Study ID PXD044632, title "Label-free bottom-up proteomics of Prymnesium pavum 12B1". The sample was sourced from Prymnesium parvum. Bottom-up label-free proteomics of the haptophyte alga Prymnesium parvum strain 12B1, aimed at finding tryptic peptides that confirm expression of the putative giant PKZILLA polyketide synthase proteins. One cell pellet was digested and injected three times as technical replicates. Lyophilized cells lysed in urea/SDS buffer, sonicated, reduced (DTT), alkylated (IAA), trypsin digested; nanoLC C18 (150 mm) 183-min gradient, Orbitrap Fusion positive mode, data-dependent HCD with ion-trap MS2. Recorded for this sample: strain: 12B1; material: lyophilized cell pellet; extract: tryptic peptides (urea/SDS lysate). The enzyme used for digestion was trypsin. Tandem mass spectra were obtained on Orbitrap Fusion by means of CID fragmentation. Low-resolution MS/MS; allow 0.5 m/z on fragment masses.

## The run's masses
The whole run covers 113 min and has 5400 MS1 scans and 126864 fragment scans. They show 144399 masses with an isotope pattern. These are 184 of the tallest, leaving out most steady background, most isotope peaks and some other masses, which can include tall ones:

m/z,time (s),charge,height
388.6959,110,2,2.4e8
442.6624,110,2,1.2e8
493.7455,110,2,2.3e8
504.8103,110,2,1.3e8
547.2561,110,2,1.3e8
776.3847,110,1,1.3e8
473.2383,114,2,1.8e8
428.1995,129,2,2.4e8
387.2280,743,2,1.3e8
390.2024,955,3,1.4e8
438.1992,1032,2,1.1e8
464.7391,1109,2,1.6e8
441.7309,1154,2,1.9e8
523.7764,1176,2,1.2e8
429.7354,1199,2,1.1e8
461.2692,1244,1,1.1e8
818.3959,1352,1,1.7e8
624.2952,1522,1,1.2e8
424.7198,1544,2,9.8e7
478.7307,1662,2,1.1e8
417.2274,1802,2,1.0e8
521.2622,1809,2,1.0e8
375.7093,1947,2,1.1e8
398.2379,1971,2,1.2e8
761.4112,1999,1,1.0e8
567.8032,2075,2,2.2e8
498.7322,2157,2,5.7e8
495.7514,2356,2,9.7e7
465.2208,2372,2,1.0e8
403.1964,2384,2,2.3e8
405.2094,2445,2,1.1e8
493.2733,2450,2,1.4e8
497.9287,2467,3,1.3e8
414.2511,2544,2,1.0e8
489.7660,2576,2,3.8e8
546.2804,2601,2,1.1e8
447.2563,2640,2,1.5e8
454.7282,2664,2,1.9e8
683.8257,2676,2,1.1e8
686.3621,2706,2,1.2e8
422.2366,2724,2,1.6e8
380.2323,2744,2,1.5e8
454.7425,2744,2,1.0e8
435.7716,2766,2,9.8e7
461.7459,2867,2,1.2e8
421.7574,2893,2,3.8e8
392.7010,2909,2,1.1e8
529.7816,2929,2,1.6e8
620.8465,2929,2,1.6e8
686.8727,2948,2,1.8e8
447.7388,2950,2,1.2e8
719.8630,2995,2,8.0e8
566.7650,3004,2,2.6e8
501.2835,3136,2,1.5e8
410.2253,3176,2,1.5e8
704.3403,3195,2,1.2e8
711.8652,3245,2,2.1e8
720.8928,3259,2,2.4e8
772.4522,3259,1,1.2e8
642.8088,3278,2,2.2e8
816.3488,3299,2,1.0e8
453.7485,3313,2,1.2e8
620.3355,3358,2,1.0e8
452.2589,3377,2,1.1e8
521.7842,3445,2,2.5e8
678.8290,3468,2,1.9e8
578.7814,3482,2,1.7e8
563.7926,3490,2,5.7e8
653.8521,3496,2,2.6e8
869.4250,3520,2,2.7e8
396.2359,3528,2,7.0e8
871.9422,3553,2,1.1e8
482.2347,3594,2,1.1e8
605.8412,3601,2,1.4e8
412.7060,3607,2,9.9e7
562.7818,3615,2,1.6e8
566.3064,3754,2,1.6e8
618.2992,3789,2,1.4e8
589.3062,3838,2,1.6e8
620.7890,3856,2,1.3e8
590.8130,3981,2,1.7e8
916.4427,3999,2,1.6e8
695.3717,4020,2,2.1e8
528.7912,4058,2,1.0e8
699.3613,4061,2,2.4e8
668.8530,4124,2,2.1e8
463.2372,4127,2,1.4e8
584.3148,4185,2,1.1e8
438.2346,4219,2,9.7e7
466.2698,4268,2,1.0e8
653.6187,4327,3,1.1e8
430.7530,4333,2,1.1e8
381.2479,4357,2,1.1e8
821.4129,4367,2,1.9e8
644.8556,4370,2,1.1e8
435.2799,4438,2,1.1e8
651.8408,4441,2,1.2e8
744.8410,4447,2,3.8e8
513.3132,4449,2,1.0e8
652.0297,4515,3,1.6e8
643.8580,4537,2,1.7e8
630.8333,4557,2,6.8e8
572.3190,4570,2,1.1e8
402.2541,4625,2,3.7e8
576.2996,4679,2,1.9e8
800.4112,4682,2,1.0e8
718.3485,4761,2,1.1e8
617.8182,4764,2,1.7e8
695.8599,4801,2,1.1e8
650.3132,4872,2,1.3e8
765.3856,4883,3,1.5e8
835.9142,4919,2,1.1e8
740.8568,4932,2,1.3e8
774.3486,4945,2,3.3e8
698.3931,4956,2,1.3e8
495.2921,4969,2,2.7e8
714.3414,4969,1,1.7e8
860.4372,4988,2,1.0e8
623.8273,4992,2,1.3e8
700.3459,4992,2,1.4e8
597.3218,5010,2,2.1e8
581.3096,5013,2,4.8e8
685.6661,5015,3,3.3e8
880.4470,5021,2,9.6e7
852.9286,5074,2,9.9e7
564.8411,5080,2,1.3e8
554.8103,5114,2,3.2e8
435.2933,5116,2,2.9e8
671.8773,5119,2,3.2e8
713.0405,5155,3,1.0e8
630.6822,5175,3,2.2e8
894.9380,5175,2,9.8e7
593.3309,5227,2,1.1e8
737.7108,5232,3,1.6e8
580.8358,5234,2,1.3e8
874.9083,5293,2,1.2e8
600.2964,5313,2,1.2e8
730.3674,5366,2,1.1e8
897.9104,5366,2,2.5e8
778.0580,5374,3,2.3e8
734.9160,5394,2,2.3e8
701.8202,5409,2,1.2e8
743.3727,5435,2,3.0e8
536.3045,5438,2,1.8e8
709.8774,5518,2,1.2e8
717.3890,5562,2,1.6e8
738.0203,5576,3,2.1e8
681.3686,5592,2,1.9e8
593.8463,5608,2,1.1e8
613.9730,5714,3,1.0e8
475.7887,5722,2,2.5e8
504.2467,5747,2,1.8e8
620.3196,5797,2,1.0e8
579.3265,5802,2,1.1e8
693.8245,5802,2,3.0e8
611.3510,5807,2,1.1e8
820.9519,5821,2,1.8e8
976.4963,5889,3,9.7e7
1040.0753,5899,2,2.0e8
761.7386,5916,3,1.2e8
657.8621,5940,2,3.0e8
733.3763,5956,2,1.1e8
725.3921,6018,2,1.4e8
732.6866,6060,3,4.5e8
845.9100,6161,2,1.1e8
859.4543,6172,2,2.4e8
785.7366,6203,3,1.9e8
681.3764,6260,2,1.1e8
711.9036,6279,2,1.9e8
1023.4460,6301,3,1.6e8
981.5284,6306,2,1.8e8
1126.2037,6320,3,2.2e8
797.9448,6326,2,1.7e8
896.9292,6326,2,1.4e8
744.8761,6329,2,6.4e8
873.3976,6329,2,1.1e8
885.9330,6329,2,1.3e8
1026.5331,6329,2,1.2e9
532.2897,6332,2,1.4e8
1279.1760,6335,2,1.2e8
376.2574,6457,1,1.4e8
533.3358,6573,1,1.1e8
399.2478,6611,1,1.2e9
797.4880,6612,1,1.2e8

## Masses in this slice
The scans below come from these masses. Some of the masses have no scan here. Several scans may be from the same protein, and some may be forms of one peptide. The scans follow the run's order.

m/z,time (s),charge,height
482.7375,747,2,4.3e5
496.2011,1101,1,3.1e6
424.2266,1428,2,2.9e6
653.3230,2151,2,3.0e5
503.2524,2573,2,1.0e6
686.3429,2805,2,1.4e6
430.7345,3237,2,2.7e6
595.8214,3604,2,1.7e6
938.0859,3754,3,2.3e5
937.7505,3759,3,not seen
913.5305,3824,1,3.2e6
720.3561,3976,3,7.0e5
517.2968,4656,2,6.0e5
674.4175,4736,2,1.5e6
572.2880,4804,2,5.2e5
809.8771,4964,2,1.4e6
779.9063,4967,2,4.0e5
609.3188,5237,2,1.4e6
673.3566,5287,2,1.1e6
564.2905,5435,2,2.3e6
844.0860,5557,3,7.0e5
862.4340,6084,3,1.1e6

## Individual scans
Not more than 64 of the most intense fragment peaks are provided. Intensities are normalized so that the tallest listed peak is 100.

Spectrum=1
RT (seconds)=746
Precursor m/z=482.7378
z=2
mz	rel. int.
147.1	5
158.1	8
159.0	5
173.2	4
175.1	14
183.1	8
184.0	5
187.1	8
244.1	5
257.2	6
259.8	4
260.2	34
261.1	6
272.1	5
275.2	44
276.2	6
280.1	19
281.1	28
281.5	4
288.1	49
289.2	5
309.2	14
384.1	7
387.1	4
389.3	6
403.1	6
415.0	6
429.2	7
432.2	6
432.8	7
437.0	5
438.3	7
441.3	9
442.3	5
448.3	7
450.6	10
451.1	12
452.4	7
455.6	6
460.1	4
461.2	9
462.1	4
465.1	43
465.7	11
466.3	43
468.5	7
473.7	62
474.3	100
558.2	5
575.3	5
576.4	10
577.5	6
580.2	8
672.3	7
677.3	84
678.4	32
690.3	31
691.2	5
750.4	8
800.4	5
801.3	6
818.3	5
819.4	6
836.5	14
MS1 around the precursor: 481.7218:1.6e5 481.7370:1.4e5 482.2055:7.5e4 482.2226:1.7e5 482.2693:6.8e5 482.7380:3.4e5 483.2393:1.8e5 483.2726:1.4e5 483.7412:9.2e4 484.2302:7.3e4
Interpretation: TWTDADKK [99%]
Ions assigned: 147.1 (y1), 275.2 (y2), 461.2 (y4), 576.4 (y5), 677.3 (y6), 432.2 (y7++), 288.1 (b2), 389.3 (b3), 575.3 (b5), 690.3 (b6), 818.3 (b7), 257.2 (y2-H2O), 672.3 (b6-H2O), 800.4 (b7-H2O), 801.3 (b7-NH3), 260.2 (a2), 473.7 (precursor-H2O++), 678.4 (y6 M+1), 691.2 (b6 M+1)

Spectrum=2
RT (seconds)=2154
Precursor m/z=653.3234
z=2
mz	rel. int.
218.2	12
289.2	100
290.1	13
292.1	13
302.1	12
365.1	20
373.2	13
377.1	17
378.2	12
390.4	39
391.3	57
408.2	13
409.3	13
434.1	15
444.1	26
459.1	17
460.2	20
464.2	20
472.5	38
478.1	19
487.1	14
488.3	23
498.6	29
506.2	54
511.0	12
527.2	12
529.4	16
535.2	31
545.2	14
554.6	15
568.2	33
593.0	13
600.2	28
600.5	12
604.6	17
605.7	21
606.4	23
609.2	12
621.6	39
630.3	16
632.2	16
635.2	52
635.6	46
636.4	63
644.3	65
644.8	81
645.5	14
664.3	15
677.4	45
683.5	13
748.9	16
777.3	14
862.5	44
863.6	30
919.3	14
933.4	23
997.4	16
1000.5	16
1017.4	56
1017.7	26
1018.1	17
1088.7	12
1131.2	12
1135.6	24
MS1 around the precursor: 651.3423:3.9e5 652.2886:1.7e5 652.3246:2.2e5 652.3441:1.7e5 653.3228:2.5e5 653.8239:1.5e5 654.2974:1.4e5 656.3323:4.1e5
Interpretation: AVSDANAAM(+15.99)GIAAK [99%]
Ions assigned: 218.2 (y2), 289.2 (y3), 459.1 (y5), 606.4 (y6), 677.4 (y7), 862.5 (y9), 933.4 (y10), 1135.6 (y12), 568.2 (y12++), 373.2 (b4), 444.1 (b5), 1017.4 (b11), 1088.7 (b12), 1000.5 (b11-NH3), 644.3 (precursor-H2O++), 863.6 (y9 M+1)

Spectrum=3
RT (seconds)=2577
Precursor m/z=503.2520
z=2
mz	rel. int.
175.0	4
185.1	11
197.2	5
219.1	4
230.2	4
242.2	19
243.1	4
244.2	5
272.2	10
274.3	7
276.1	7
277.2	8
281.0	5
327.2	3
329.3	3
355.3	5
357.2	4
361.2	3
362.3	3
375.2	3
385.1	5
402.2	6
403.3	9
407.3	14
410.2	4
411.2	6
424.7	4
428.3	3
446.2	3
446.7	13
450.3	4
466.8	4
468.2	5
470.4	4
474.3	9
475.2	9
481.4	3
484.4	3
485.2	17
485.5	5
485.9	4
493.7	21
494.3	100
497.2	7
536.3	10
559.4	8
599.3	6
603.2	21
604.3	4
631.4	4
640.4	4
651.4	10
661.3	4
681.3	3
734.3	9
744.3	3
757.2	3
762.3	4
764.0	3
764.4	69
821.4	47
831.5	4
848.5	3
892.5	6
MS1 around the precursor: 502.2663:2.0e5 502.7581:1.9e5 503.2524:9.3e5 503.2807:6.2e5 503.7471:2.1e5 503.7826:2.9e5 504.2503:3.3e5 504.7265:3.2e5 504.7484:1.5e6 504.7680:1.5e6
Interpretation: LASMEAEVR [99%]
Ions assigned: 175.0 (y1), 274.3 (y2), 403.3 (y3), 474.3 (y4), 734.3 (y6), 821.4 (y7), 411.2 (y7++), 892.5 (y8), 446.7 (y8++), 185.1 (b2), 272.2 (b3), 831.5 (b8), 244.2 (a3), 375.2 (a4), 603.2 (b6 or y5), 494.3 (precursor-H2O++)

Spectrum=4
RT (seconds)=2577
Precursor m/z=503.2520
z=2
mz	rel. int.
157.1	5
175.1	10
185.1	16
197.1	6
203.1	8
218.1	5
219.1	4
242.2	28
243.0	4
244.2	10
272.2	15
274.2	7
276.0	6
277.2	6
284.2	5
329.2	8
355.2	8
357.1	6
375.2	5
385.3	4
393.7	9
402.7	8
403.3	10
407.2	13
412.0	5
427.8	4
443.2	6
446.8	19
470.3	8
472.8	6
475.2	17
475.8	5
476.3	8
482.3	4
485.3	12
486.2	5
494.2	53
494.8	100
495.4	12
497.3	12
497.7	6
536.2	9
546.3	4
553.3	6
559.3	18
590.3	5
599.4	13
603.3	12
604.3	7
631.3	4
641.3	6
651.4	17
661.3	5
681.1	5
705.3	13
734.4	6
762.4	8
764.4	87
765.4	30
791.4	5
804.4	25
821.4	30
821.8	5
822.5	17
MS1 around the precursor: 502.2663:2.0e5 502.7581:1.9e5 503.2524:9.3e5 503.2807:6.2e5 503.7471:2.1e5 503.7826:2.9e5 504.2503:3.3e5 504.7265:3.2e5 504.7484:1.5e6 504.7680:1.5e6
The same precursor as scan 3 and at about the same time. The peaks in common include that scan's b2, b3, y1, y2, y6, y7 and y8++.
Interpretation: LASMEAEVR [99%]
Ions assigned: 175.1 (y1), 274.2 (y2), 734.4 (y6), 821.4 (y7), 446.8 (y8++), 185.1 (b2), 272.2 (b3), 804.4 (y7-NH3), 244.2 (a3), 375.2 (a4), 403.3 (y3 or b4), 603.3 (y5 or b6), 494.2 (precursor-H2O++)

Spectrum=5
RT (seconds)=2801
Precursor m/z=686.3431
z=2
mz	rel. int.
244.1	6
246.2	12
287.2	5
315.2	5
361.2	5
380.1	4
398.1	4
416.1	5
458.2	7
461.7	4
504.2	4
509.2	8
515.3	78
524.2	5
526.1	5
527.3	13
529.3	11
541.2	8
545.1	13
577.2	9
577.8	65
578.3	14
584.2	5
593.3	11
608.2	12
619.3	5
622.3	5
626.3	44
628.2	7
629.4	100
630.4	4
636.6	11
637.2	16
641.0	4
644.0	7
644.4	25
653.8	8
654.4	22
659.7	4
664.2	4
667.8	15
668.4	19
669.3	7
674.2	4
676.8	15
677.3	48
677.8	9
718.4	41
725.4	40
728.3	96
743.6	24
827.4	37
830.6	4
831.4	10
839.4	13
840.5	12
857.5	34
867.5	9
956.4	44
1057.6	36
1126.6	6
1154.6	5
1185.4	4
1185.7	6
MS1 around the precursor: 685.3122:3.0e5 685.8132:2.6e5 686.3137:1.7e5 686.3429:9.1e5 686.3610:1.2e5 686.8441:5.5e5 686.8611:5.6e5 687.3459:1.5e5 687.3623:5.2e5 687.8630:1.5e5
Interpretation: SVGATEVVNPGDAR [99%]
Ions assigned: 246.2 (y2), 361.2 (y3), 515.3 (y5), 629.4 (y6), 728.3 (y7), 827.4 (y8), 956.4 (y9), 1057.6 (y10), 529.3 (y10++), 1185.7 (y12), 593.3 (y12++), 244.1 (b3), 315.2 (b4), 416.1 (b5), 545.1 (b6), 644.4 (b7), 743.6 (b8), 857.5 (b9), 1126.6 (b12), 398.1 (b5-H2O), 527.3 (b6-H2O), 626.3 (b7-H2O), 725.4 (b8-H2O), 839.4 (b9-H2O), 287.2 (a4), 677.3 (precursor-H2O++), 630.4 (y6 M+1)

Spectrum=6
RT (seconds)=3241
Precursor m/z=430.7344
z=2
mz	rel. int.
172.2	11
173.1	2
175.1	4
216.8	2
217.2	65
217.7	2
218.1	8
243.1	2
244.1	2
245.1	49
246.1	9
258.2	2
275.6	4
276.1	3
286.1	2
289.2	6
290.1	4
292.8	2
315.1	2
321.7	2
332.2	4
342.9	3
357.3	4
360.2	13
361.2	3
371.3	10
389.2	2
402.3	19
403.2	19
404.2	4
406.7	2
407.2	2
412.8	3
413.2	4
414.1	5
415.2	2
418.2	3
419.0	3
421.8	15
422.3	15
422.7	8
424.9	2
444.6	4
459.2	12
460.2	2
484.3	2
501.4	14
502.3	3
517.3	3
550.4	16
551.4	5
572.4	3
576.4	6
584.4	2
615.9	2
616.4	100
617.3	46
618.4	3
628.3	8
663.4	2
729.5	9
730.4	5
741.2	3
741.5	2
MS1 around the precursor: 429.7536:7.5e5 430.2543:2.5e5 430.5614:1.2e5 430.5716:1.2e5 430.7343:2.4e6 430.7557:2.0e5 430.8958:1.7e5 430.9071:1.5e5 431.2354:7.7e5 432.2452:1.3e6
Interpretation: MIDVINR [99%]
Ions assigned: 175.1 (y1), 289.2 (y2), 402.3 (y3), 501.4 (y4), 616.4 (y5), 729.5 (y6), 245.1 (b2), 360.2 (b3), 459.2 (b4), 572.4 (b5), 217.2 (a2), 332.2 (a3), 421.8 (precursor-H2O++), 361.2 (b3 M+1), 460.2 (b4 M+1), 502.3 (y4 M+1), 617.3 (y5 M+1), 730.4 (y6 M+1)

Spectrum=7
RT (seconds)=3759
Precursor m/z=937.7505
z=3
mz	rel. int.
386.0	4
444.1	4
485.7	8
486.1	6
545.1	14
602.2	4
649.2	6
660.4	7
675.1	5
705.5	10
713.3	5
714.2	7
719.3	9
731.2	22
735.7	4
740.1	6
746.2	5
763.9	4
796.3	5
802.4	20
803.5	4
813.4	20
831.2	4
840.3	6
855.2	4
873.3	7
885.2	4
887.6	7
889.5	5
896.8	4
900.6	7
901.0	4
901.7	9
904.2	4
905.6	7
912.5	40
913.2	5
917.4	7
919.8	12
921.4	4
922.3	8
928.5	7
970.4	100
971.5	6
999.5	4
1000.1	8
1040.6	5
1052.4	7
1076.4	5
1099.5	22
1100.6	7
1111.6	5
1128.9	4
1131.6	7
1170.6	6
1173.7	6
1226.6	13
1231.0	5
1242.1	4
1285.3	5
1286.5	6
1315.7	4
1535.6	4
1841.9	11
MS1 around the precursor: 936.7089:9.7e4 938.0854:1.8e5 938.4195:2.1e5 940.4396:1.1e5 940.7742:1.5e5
Interpretation: QAQAEGEVVQADATGADAEPAAADGPEDK [98%]
Ions assigned: 545.1 (y5), 660.4 (y6), 731.2 (y7), 802.4 (y8), 873.3 (y9), 970.4 (y10), 485.7 (y10++), 1099.5 (y11), 1170.6 (y12), 1000.1 (y21++), 813.4 (b8), 912.5 (b9), 1111.6 (b11), 1226.6 (b12), 763.9 (b16++), 1841.9 (b19), 921.4 (b19++), 1076.4 (b23++), 713.3 (y7-H2O), 719.3 (b15-H2O++), 803.5 (y8 M+1), 971.5 (y10 M+1), 1100.6 (y11 M+1)

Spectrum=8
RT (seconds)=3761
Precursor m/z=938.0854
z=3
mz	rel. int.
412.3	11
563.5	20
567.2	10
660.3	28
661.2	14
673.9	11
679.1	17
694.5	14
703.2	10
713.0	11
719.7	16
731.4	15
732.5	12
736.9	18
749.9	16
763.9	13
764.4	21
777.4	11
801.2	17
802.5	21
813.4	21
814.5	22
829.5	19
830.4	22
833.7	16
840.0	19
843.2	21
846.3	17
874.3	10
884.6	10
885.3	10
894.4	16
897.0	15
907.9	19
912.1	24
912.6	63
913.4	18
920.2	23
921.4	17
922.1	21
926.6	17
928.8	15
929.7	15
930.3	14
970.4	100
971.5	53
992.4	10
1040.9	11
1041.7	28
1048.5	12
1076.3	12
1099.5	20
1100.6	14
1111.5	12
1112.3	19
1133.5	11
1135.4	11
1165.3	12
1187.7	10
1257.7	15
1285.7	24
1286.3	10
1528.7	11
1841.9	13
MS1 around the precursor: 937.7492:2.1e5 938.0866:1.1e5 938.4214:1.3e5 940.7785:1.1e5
Interpretation: QAQAEGEVVQADATGADAEPAAADGPEDK as its M+1 isotope [90%]
Ions assigned: 660.3 (y6), 731.4 (y7), 802.5 (y8), 970.4 (y10), 1099.5 (y11), 1285.7 (y13), 679.1 (y14++), 813.4 (b8), 912.6 (b9), 1111.5 (b11), 763.9 (b16++), 1841.9 (b19), 921.4 (b19++), 567.2 (b6-H2O), 894.4 (b9-H2O), 661.2 (y6 M+1), 913.4 (b9 M+1), 971.5 (y10 M+1), 1100.6 (y11 M+1)

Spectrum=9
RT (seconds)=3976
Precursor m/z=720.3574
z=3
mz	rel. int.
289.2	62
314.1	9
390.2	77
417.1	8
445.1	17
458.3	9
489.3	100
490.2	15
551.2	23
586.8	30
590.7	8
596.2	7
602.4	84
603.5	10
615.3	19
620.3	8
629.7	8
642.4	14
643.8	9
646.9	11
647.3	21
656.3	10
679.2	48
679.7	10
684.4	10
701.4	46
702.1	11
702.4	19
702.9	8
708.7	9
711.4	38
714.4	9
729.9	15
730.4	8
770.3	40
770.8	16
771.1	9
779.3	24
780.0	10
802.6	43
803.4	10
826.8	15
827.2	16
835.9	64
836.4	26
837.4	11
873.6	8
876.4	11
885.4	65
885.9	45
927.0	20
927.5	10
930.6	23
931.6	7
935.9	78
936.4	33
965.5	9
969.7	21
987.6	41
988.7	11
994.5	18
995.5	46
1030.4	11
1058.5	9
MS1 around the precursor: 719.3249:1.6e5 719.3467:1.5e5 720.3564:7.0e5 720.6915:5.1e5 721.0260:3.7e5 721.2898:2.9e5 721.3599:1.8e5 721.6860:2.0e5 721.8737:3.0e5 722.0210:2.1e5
Interpretation: RADEAVEGSDAAGGATVLVTGGR [99%]
Ions assigned: 289.2 (y3), 390.2 (y4), 489.3 (y5), 602.4 (y6), 701.4 (y7), 802.6 (y8), 873.6 (y9), 930.6 (y10), 987.6 (y11), 642.4 (b6), 458.3 (b9++), 1030.4 (b10), 551.2 (b11++), 586.8 (b12++), 615.3 (b13++), 643.8 (b14++), 679.2 (b15++), 729.9 (b16++), 835.9 (b18++), 885.4 (b19++), 935.9 (b20++), 927.0 (b20-H2O++), 490.2 (y5 M+1), 603.5 (y6 M+1), 803.4 (y8 M+1), 931.6 (y10 M+1), 988.7 (y11 M+1)

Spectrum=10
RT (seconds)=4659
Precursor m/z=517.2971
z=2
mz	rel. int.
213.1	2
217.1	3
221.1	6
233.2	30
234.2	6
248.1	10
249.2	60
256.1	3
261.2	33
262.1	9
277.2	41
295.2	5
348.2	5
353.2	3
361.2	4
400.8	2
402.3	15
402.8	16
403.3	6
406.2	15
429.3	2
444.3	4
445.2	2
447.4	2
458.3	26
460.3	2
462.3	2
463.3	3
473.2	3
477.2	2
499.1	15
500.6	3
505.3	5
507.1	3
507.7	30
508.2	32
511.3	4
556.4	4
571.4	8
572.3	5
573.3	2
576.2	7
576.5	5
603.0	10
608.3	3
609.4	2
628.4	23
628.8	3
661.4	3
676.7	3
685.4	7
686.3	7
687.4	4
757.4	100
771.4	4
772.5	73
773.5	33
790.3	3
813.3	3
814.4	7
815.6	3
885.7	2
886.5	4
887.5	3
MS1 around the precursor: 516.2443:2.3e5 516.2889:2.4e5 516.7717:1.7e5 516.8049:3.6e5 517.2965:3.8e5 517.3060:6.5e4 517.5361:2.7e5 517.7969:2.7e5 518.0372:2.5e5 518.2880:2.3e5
Interpretation: YIEGLPTIK [99%]
Ions assigned: 361.2 (y3), 458.3 (y4), 571.4 (y5), 628.4 (y6), 757.4 (y7), 277.2 (b2), 406.2 (b3), 463.3 (b4), 249.2 (a2), 508.2 (precursor-H2O++)

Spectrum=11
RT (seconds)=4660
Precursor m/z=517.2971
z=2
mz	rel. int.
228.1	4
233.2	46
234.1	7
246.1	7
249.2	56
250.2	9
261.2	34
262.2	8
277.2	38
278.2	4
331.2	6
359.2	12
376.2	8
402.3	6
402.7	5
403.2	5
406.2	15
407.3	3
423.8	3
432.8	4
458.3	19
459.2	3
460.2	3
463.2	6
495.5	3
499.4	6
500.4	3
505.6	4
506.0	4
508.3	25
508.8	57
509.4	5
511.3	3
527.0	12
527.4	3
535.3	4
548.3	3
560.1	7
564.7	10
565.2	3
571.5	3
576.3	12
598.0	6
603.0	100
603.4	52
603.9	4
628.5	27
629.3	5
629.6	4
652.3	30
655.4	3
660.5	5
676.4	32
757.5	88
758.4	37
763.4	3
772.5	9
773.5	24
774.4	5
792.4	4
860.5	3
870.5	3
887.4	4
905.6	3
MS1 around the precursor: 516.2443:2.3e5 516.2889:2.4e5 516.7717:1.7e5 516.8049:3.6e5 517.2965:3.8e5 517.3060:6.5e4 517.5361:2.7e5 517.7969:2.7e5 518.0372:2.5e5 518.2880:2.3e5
The same precursor as scan 10 and at about the same time. Shared peaks include that scan's b2, b3, b4, y4, y6 and y7.
Interpretation: YIEGLPTIK [99%]
Ions assigned: 458.3 (y4), 628.5 (y6), 757.5 (y7), 870.5 (y8), 277.2 (b2), 406.2 (b3), 463.2 (b4), 576.3 (b5), 655.4 (b6-H2O), 249.2 (a2), 548.3 (a5), 508.3 (precursor-H2O++), 407.3 (b3 M+1), 459.2 (y4 M+1), 629.3 (y6 M+1), 758.4 (y7 M+1)

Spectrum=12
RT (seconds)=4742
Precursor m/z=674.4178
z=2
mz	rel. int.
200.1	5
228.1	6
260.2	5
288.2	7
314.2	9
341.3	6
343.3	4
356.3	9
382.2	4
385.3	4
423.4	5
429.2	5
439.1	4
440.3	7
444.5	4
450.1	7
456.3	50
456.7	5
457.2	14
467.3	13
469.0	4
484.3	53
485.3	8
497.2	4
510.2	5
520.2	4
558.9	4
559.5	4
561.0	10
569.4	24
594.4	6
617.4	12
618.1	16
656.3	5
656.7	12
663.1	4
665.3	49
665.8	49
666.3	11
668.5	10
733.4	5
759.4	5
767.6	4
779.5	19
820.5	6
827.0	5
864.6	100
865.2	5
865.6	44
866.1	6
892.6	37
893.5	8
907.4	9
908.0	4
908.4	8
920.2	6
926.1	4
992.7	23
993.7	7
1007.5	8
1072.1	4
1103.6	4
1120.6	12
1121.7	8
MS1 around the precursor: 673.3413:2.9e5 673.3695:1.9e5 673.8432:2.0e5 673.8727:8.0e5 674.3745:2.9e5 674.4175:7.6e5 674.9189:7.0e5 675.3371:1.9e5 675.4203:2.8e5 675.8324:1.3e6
Interpretation: VAGQQPVVIPVIK [99%]
Ions assigned: 260.2 (y2), 456.3 (y4), 569.4 (y5), 668.5 (y6), 767.6 (y7), 864.6 (y8), 992.7 (y9), 1120.6 (y10), 561.0 (y10++), 228.1 (b3), 356.3 (b4), 484.3 (b5), 779.5 (b8), 892.6 (b9), 341.3 (y3-H2O), 467.3 (b5-NH3), 200.1 (a3), 665.8 (precursor-H2O++), 485.3 (b5 M+1), 893.5 (b9 M+1), 993.7 (y9 M+1), 1121.7 (y10 M+1)

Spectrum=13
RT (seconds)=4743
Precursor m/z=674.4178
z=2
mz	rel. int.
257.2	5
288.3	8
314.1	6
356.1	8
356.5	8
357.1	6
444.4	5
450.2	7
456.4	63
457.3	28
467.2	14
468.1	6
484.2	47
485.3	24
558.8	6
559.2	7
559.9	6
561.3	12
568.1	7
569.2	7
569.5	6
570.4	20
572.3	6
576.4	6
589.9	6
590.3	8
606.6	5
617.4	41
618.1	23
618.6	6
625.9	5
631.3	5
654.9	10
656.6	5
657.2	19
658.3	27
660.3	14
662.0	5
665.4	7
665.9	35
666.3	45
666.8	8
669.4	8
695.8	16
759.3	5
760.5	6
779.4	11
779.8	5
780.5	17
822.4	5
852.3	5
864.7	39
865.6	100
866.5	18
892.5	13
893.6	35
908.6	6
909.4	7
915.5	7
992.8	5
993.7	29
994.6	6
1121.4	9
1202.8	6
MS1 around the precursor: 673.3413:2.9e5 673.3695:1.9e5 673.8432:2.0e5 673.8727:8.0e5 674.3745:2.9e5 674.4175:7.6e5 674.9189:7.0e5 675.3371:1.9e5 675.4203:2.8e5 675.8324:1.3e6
The same precursor as scan 12 and at about the same time. Recurring here: that scan's b5, b8, b9, y4, y5, y8, y9 and y10++.
Interpretation: VAGQQPVVIPVIK [90%]
Ions assigned: 456.4 (y4), 569.5 (y5), 864.7 (y8), 992.8 (y9), 561.3 (y10++), 356.1 (b4), 484.2 (b5), 779.4 (b8), 892.5 (b9), 467.2 (b5-NH3), 665.9 (precursor-H2O++), 666.3 (precursor-NH3++), 468.1 (b5-NH3 M+1)

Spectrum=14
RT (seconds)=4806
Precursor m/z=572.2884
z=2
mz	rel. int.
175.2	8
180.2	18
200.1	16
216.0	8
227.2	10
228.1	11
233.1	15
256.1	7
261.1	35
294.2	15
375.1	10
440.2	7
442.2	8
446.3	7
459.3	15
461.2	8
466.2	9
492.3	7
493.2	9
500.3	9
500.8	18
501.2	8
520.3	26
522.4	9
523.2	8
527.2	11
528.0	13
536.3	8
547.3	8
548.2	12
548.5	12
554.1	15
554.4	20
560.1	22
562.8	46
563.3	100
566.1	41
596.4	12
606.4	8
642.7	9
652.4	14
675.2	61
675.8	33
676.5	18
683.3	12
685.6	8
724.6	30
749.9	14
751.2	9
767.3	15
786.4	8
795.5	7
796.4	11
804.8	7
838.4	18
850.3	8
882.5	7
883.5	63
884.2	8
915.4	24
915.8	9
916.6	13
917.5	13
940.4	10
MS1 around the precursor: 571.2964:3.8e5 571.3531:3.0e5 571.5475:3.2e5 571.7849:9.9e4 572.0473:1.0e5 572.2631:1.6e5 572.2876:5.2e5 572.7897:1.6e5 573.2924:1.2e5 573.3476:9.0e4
Interpretation: LM(+15.99)SLYPEFK [98%]
Ions assigned: 294.2 (y2), 520.3 (y4), 683.3 (y5), 796.4 (y6), 883.5 (y7), 442.2 (y7++), 261.1 (b2), 461.2 (b4), 850.3 (b7), 606.4 (b5-H2O), 233.1 (a2), 563.3 (precursor-H2O++)

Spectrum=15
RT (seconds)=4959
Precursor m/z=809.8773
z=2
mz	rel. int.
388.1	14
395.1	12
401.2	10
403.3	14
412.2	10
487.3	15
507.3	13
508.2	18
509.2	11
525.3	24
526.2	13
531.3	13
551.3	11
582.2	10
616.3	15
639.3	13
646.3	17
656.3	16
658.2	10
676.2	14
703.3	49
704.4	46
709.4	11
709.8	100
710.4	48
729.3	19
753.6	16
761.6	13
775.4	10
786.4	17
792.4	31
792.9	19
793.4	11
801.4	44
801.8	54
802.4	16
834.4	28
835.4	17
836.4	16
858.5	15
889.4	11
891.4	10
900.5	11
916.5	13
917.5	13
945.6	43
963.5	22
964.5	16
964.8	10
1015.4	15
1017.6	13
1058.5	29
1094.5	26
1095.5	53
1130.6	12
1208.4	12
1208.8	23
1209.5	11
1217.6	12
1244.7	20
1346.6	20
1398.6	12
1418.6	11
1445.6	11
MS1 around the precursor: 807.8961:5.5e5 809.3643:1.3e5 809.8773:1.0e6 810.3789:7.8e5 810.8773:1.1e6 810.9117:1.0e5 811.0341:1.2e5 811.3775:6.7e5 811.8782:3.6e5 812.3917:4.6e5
Interpretation: NSPIIMEMGDQEVR [99%]
Ions assigned: 403.3 (y3), 531.3 (y4), 646.3 (y5), 703.3 (y6), 834.4 (y7), 963.5 (y8), 1094.5 (y9), 709.4 (y12++), 412.2 (b4), 525.3 (b5), 656.3 (b6), 916.5 (b8), 507.3 (b5-H2O), 639.3 (b6-NH3), 801.8 (precursor-NH3++), 835.4 (y7 M+1), 964.5 (y8 M+1)

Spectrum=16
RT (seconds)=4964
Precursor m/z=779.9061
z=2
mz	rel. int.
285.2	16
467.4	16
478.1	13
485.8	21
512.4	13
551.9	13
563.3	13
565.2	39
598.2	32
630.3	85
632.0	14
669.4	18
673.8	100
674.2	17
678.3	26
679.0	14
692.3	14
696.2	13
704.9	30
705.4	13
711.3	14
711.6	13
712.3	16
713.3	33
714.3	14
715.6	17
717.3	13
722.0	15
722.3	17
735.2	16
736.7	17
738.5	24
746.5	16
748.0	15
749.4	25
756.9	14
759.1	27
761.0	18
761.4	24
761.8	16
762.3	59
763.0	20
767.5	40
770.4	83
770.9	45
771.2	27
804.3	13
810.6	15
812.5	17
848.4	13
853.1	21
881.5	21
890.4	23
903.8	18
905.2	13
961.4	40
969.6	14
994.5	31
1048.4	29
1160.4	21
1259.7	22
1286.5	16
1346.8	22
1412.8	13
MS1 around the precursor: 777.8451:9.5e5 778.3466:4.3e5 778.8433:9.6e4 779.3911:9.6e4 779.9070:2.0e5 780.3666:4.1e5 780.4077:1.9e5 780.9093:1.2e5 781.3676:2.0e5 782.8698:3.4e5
Interpretation: LVSPNDALAIGM(+15.99)VDK [99%]
Ions assigned: 565.2 (y5), 678.3 (y6), 749.4 (y7), 467.4 (y9++), 1048.4 (y10), 1259.7 (y12), 630.3 (y12++), 673.8 (y13++), 881.5 (b9), 994.5 (b10), 1412.8 (b14), 598.2 (a6), 770.4 (precursor-H2O++)

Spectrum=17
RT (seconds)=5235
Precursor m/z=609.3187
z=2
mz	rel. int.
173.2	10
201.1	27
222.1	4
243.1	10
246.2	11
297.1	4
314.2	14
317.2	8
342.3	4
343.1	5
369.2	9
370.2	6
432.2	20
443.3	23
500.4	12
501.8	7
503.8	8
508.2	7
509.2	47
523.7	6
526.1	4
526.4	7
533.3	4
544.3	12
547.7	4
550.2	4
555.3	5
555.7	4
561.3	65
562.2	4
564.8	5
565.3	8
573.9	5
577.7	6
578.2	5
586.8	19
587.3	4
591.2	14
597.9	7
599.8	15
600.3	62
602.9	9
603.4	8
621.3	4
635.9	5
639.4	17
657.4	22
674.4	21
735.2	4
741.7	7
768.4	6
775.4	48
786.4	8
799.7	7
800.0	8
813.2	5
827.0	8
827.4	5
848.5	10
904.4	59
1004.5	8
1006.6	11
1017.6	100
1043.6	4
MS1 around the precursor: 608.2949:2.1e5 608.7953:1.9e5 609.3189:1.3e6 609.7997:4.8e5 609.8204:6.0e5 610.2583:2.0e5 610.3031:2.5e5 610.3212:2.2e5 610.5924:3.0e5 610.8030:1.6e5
Interpretation: TVIETLEDAAR [99%]
Ions assigned: 246.2 (y2), 317.2 (y3), 432.2 (y4), 561.3 (y5), 674.4 (y6), 775.4 (y7), 904.4 (y8), 1017.6 (y9), 509.2 (y9++), 201.1 (b2), 314.2 (b3), 443.3 (b4), 544.3 (b5), 657.4 (b6), 786.4 (b7), 1043.6 (b10), 500.4 (y9-H2O++), 526.4 (b5-H2O), 639.4 (b6-H2O), 768.4 (b7-H2O), 173.2 (a2), 600.3 (precursor-H2O++), 562.2 (y5 M+1)

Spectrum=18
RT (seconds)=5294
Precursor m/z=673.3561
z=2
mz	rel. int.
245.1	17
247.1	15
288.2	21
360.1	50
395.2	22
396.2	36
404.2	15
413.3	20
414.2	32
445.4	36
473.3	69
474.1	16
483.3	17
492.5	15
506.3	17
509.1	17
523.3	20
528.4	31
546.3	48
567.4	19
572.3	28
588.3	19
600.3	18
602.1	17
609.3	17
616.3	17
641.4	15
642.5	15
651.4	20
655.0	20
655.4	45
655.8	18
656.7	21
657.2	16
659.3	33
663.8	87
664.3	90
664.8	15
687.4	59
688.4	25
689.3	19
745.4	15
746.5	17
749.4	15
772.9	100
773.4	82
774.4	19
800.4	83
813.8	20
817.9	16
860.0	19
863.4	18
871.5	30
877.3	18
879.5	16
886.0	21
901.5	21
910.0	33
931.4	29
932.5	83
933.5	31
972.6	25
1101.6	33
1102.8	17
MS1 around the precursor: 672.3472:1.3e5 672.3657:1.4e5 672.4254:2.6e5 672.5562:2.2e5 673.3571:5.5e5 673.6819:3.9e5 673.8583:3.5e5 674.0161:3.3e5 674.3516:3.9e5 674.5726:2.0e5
Interpretation: MLETALDVNALR [99%]
Ions assigned: 288.2 (y2), 473.3 (y4), 572.3 (y5), 687.4 (y6), 800.4 (y7), 871.5 (y8), 972.6 (y9), 1101.6 (y10), 245.1 (b2), 546.3 (b5), 659.3 (b6), 641.4 (b6-H2O), 664.3 (precursor-H2O++), 688.4 (y6 M+1), 1102.8 (y10 M+1)

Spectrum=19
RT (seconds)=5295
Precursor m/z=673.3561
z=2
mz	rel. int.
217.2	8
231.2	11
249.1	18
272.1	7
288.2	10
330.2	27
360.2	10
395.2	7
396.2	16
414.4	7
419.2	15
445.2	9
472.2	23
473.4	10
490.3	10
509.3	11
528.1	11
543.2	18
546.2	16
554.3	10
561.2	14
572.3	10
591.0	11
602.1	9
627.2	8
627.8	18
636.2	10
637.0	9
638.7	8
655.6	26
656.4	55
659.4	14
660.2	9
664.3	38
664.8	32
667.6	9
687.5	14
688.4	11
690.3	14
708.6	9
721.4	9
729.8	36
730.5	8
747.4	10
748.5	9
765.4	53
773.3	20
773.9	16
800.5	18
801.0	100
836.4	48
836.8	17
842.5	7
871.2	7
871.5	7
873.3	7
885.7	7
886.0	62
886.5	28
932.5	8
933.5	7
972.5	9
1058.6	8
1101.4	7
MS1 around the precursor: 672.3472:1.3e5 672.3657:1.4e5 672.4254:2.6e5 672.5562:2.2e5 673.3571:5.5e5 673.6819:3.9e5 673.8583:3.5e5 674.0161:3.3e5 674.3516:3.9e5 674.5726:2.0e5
Same precursor as scan 18 and at about the same time. Shared peaks include scan 18's b6, y2, y5, y6, y7, y8, y9 and y10.
Interpretation: MLETALDVNALR [99%]
Ions assigned: 288.2 (y2), 572.3 (y5), 687.5 (y6), 800.5 (y7), 871.5 (y8), 972.5 (y9), 1101.4 (y10), 546.2 (b5), 659.4 (b6), 873.3 (b8), 1058.6 (b10), 554.3 (y5-H2O), 528.1 (b5-H2O), 217.2 (a2), 664.3 (precursor-H2O++)

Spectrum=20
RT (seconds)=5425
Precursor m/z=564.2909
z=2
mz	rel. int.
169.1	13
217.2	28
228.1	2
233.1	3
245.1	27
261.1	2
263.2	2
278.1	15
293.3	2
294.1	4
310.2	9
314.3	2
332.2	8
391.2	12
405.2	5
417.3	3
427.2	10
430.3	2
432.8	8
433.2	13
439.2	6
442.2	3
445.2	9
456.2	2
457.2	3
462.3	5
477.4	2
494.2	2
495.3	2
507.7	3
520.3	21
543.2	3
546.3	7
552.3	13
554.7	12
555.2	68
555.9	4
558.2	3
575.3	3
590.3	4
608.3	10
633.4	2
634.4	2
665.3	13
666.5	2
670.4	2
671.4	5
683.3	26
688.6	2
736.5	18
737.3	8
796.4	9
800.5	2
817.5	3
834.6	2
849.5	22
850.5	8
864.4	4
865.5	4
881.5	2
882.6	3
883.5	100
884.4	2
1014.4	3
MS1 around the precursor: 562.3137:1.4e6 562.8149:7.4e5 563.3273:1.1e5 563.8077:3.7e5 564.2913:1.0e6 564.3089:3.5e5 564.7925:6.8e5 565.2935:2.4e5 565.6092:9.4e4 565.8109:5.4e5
Relative to scan 14, this peptide measures about 16.00 Da lighter. Recurring here: scan 14's y2, y4, y5, y6 and y7. Moved by the same mass: scan 14's b2 to 245.1, b4 to 445.2.
Interpretation: LMSLYPEFK [99%]
Ions assigned: 294.1 (y2), 520.3 (y4), 683.3 (y5), 796.4 (y6), 883.5 (y7), 1014.4 (y8), 507.7 (y8++), 245.1 (b2), 332.2 (b3), 445.2 (b4), 608.3 (b5), 405.2 (y3-H2O), 665.3 (y5-H2O), 433.2 (y7-H2O++), 314.3 (b3-H2O), 427.2 (b4-H2O), 590.3 (b5-H2O), 217.2 (a2), 417.3 (a4), 555.2 (precursor-H2O++), 666.5 (y5-H2O M+1), 884.4 (y7 M+1)

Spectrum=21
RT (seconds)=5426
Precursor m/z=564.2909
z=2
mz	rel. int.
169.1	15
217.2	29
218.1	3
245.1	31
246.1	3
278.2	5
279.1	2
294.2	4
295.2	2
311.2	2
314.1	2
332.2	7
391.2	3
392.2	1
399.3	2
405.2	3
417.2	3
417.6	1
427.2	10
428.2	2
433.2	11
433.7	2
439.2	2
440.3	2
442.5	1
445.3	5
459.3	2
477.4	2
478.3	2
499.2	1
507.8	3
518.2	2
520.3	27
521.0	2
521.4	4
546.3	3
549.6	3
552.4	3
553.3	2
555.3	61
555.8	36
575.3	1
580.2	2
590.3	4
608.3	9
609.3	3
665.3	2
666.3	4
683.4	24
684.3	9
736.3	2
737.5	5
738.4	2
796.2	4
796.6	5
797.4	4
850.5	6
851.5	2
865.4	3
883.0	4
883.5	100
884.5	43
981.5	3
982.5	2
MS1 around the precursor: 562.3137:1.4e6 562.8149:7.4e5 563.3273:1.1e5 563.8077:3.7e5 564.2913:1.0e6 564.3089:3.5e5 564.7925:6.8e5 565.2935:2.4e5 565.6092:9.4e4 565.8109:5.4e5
The same precursor as scan 20 and at about the same time. Shared peaks include scan 20's b3, b4, b5, y2, y4, y5, y7 and y8++.
Interpretation: LMSLYPEFK [99%]
Ions assigned: 294.2 (y2), 520.3 (y4), 683.4 (y5), 883.5 (y7), 507.8 (y8++), 245.1 (b2), 332.2 (b3), 445.3 (b4), 608.3 (b5), 981.5 (b8), 405.2 (y3-H2O), 666.3 (y5-NH3), 865.4 (y7-H2O), 433.2 (y7-H2O++), 427.2 (b4-H2O), 590.3 (b5-H2O), 217.2 (a2), 555.3 (precursor-H2O++), 428.2 (b4-H2O M+1), 609.3 (b5 M+1), 684.3 (y5 M+1), 884.5 (y7 M+1), 982.5 (b8 M+1)

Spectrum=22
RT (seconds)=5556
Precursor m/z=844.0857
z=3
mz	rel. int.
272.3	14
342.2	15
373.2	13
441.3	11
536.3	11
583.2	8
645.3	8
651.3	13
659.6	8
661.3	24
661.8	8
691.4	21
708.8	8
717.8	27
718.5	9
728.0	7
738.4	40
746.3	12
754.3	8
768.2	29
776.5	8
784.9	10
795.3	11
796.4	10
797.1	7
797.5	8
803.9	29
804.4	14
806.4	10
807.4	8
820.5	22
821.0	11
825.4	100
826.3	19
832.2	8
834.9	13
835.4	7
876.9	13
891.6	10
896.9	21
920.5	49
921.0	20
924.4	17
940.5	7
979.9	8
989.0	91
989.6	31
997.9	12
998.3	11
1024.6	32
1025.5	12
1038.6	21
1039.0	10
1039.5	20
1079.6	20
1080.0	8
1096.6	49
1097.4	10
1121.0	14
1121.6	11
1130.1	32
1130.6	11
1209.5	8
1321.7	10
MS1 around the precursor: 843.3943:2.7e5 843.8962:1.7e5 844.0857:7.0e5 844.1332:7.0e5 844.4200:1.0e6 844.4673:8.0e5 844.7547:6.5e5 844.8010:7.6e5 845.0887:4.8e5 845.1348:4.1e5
Interpretation: LGIIFHQNTPAELGDVSSDYTPR [99%]
Ions assigned: 272.3 (y2), 373.2 (y3), 536.3 (y4), 651.3 (y5), 738.4 (y6), 825.4 (y7), 924.4 (y8), 1039.5 (y9), 1096.6 (y10), 1209.5 (y11), 754.3 (y14++), 1024.6 (b9), 1121.6 (b10), 1321.7 (b12), 717.8 (b13++), 746.3 (b14++), 803.9 (b15++), 896.9 (b17++), 940.5 (b18++), 997.9 (b19++), 1080.0 (b20++), 1130.1 (b21++), 708.8 (b13-H2O++), 989.0 (b19-H2O++), 826.3 (y7 M+1), 1025.5 (b9 M+1), 1097.4 (y10 M+1)

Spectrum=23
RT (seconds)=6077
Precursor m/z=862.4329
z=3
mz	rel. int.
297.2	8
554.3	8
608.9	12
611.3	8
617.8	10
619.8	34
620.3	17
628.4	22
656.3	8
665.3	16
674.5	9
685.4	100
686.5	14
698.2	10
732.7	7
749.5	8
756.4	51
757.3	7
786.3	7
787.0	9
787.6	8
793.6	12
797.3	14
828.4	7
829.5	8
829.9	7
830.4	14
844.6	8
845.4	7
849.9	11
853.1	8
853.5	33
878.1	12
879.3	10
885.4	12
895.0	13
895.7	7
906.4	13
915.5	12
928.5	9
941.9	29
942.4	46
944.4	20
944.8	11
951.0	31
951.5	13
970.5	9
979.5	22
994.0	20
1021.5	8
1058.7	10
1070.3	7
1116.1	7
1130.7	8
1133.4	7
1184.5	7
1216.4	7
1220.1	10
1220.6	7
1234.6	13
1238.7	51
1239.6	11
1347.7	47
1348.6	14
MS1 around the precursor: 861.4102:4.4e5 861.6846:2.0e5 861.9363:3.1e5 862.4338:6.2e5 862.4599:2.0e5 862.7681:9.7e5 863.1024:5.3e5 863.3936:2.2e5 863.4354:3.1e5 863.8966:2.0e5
Interpretation: ETLFRDEELTLPAQWAGPQNAAK [90%]
Ions assigned: 628.4 (y6), 685.4 (y7), 756.4 (y8), 942.4 (y9), 1238.7 (y12), 619.8 (y12++), 1234.6 (b10), 617.8 (b10++), 1347.7 (b11), 674.5 (b11++), 915.5 (b15++), 951.0 (b16++), 979.5 (b17++), 1184.5 (b21++), 1220.1 (b22++), 749.5 (b13-H2O++), 906.4 (b15-H2O++), 686.5 (y7 M+1), 757.3 (y8 M+1), 1239.6 (y12 M+1), 1348.6 (b11 M+1)

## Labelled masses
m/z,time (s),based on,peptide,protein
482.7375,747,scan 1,TWTDADKK,Uncharacterized protein (A0AB34IZZ9)
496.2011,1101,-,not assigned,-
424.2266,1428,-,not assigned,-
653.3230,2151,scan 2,AVSDANAAM(+15.99)GIAAK,ABC transporter domain-containing protein (A0AB34JEY9)
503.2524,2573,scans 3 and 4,LASMEAEVR,PDZ domain-containing protein (A0AB34J9H9)
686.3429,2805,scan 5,SVGATEVVNPGDAR,PDZ domain-containing protein (A0AB34J9H9)
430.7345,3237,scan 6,MIDVINR,GDP-L-fucose synthase (A0AB34IXA7)
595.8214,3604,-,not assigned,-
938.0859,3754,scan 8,QAQAEGEVVQADATGADAEPAAADGPEDK as its M+1 isotope,ABC transporter domain-containing protein (A0AB34JEY9)
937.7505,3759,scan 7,QAQAEGEVVQADATGADAEPAAADGPEDK,ABC transporter domain-containing protein (A0AB34JEY9)
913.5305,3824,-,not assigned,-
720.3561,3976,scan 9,RADEAVEGSDAAGGATVLVTGGR,GDP-L-fucose synthase (A0AB34IXA7)
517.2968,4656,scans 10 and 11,YIEGLPTIK,ABC transporter domain-containing protein (A0AB34JEY9)
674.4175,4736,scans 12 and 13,VAGQQPVVIPVIK,PDZ domain-containing protein (A0AB34J9H9)
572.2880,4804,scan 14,LM(+15.99)SLYPEFK,GDP-L-fucose synthase (A0AB34IXA7)
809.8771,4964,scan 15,NSPIIMEMGDQEVR,Uncharacterized protein (A0AB34IZZ9)
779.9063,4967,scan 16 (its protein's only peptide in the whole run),LVSPNDALAIGM(+15.99)VDK,"Enoyl-CoA delta isomerase 1, mitochondrial (A0AB34IVJ4) (rests on one peptide)"
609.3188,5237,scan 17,TVIETLEDAAR,ABC transporter domain-containing protein (A0AB34JEY9)
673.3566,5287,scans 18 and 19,MLETALDVNALR,Uncharacterized protein (A0AB34IZZ9)
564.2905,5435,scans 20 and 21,LMSLYPEFK,GDP-L-fucose synthase (A0AB34IXA7)
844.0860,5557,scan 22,LGIIFHQNTPAELGDVSSDYTPR,PDZ domain-containing protein (A0AB34J9H9)
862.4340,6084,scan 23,ETLFRDEELTLPAQWAGPQNAAK,Uncharacterized protein (A0AB34IZZ9)

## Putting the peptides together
- Scans 1, 15, 18, 19 and 23: 4 peptides of Uncharacterized protein (AB1Y20_006829, A0AB34IZZ9). These scans cover residues 10-32, 84-95, 132-139 and 202-215 of its 300 residues.
- Scans 2, 7, 8, 10, 11 and 17: 4 peptides of ABC transporter domain-containing protein (AB1Y20_022863, A0AB34JEY9). These scans cover residues 147-160, 251-279, 750-760 and 889-897 of its 940 residues.
- Scans 3, 4, 5, 12, 13 and 22: 4 peptides of PDZ domain-containing protein (AB1Y20_004068, A0AB34J9H9). These scans cover residues 47-60, 305-313 and 393-428 of its 505 residues.
- Scans 6, 9, 14, 20 and 21: 3 peptides of GDP-L-fucose synthase (AB1Y20_007333, A0AB34IXA7). These scans cover residues 4-26, 158-164 and 298-306 of its 330 residues.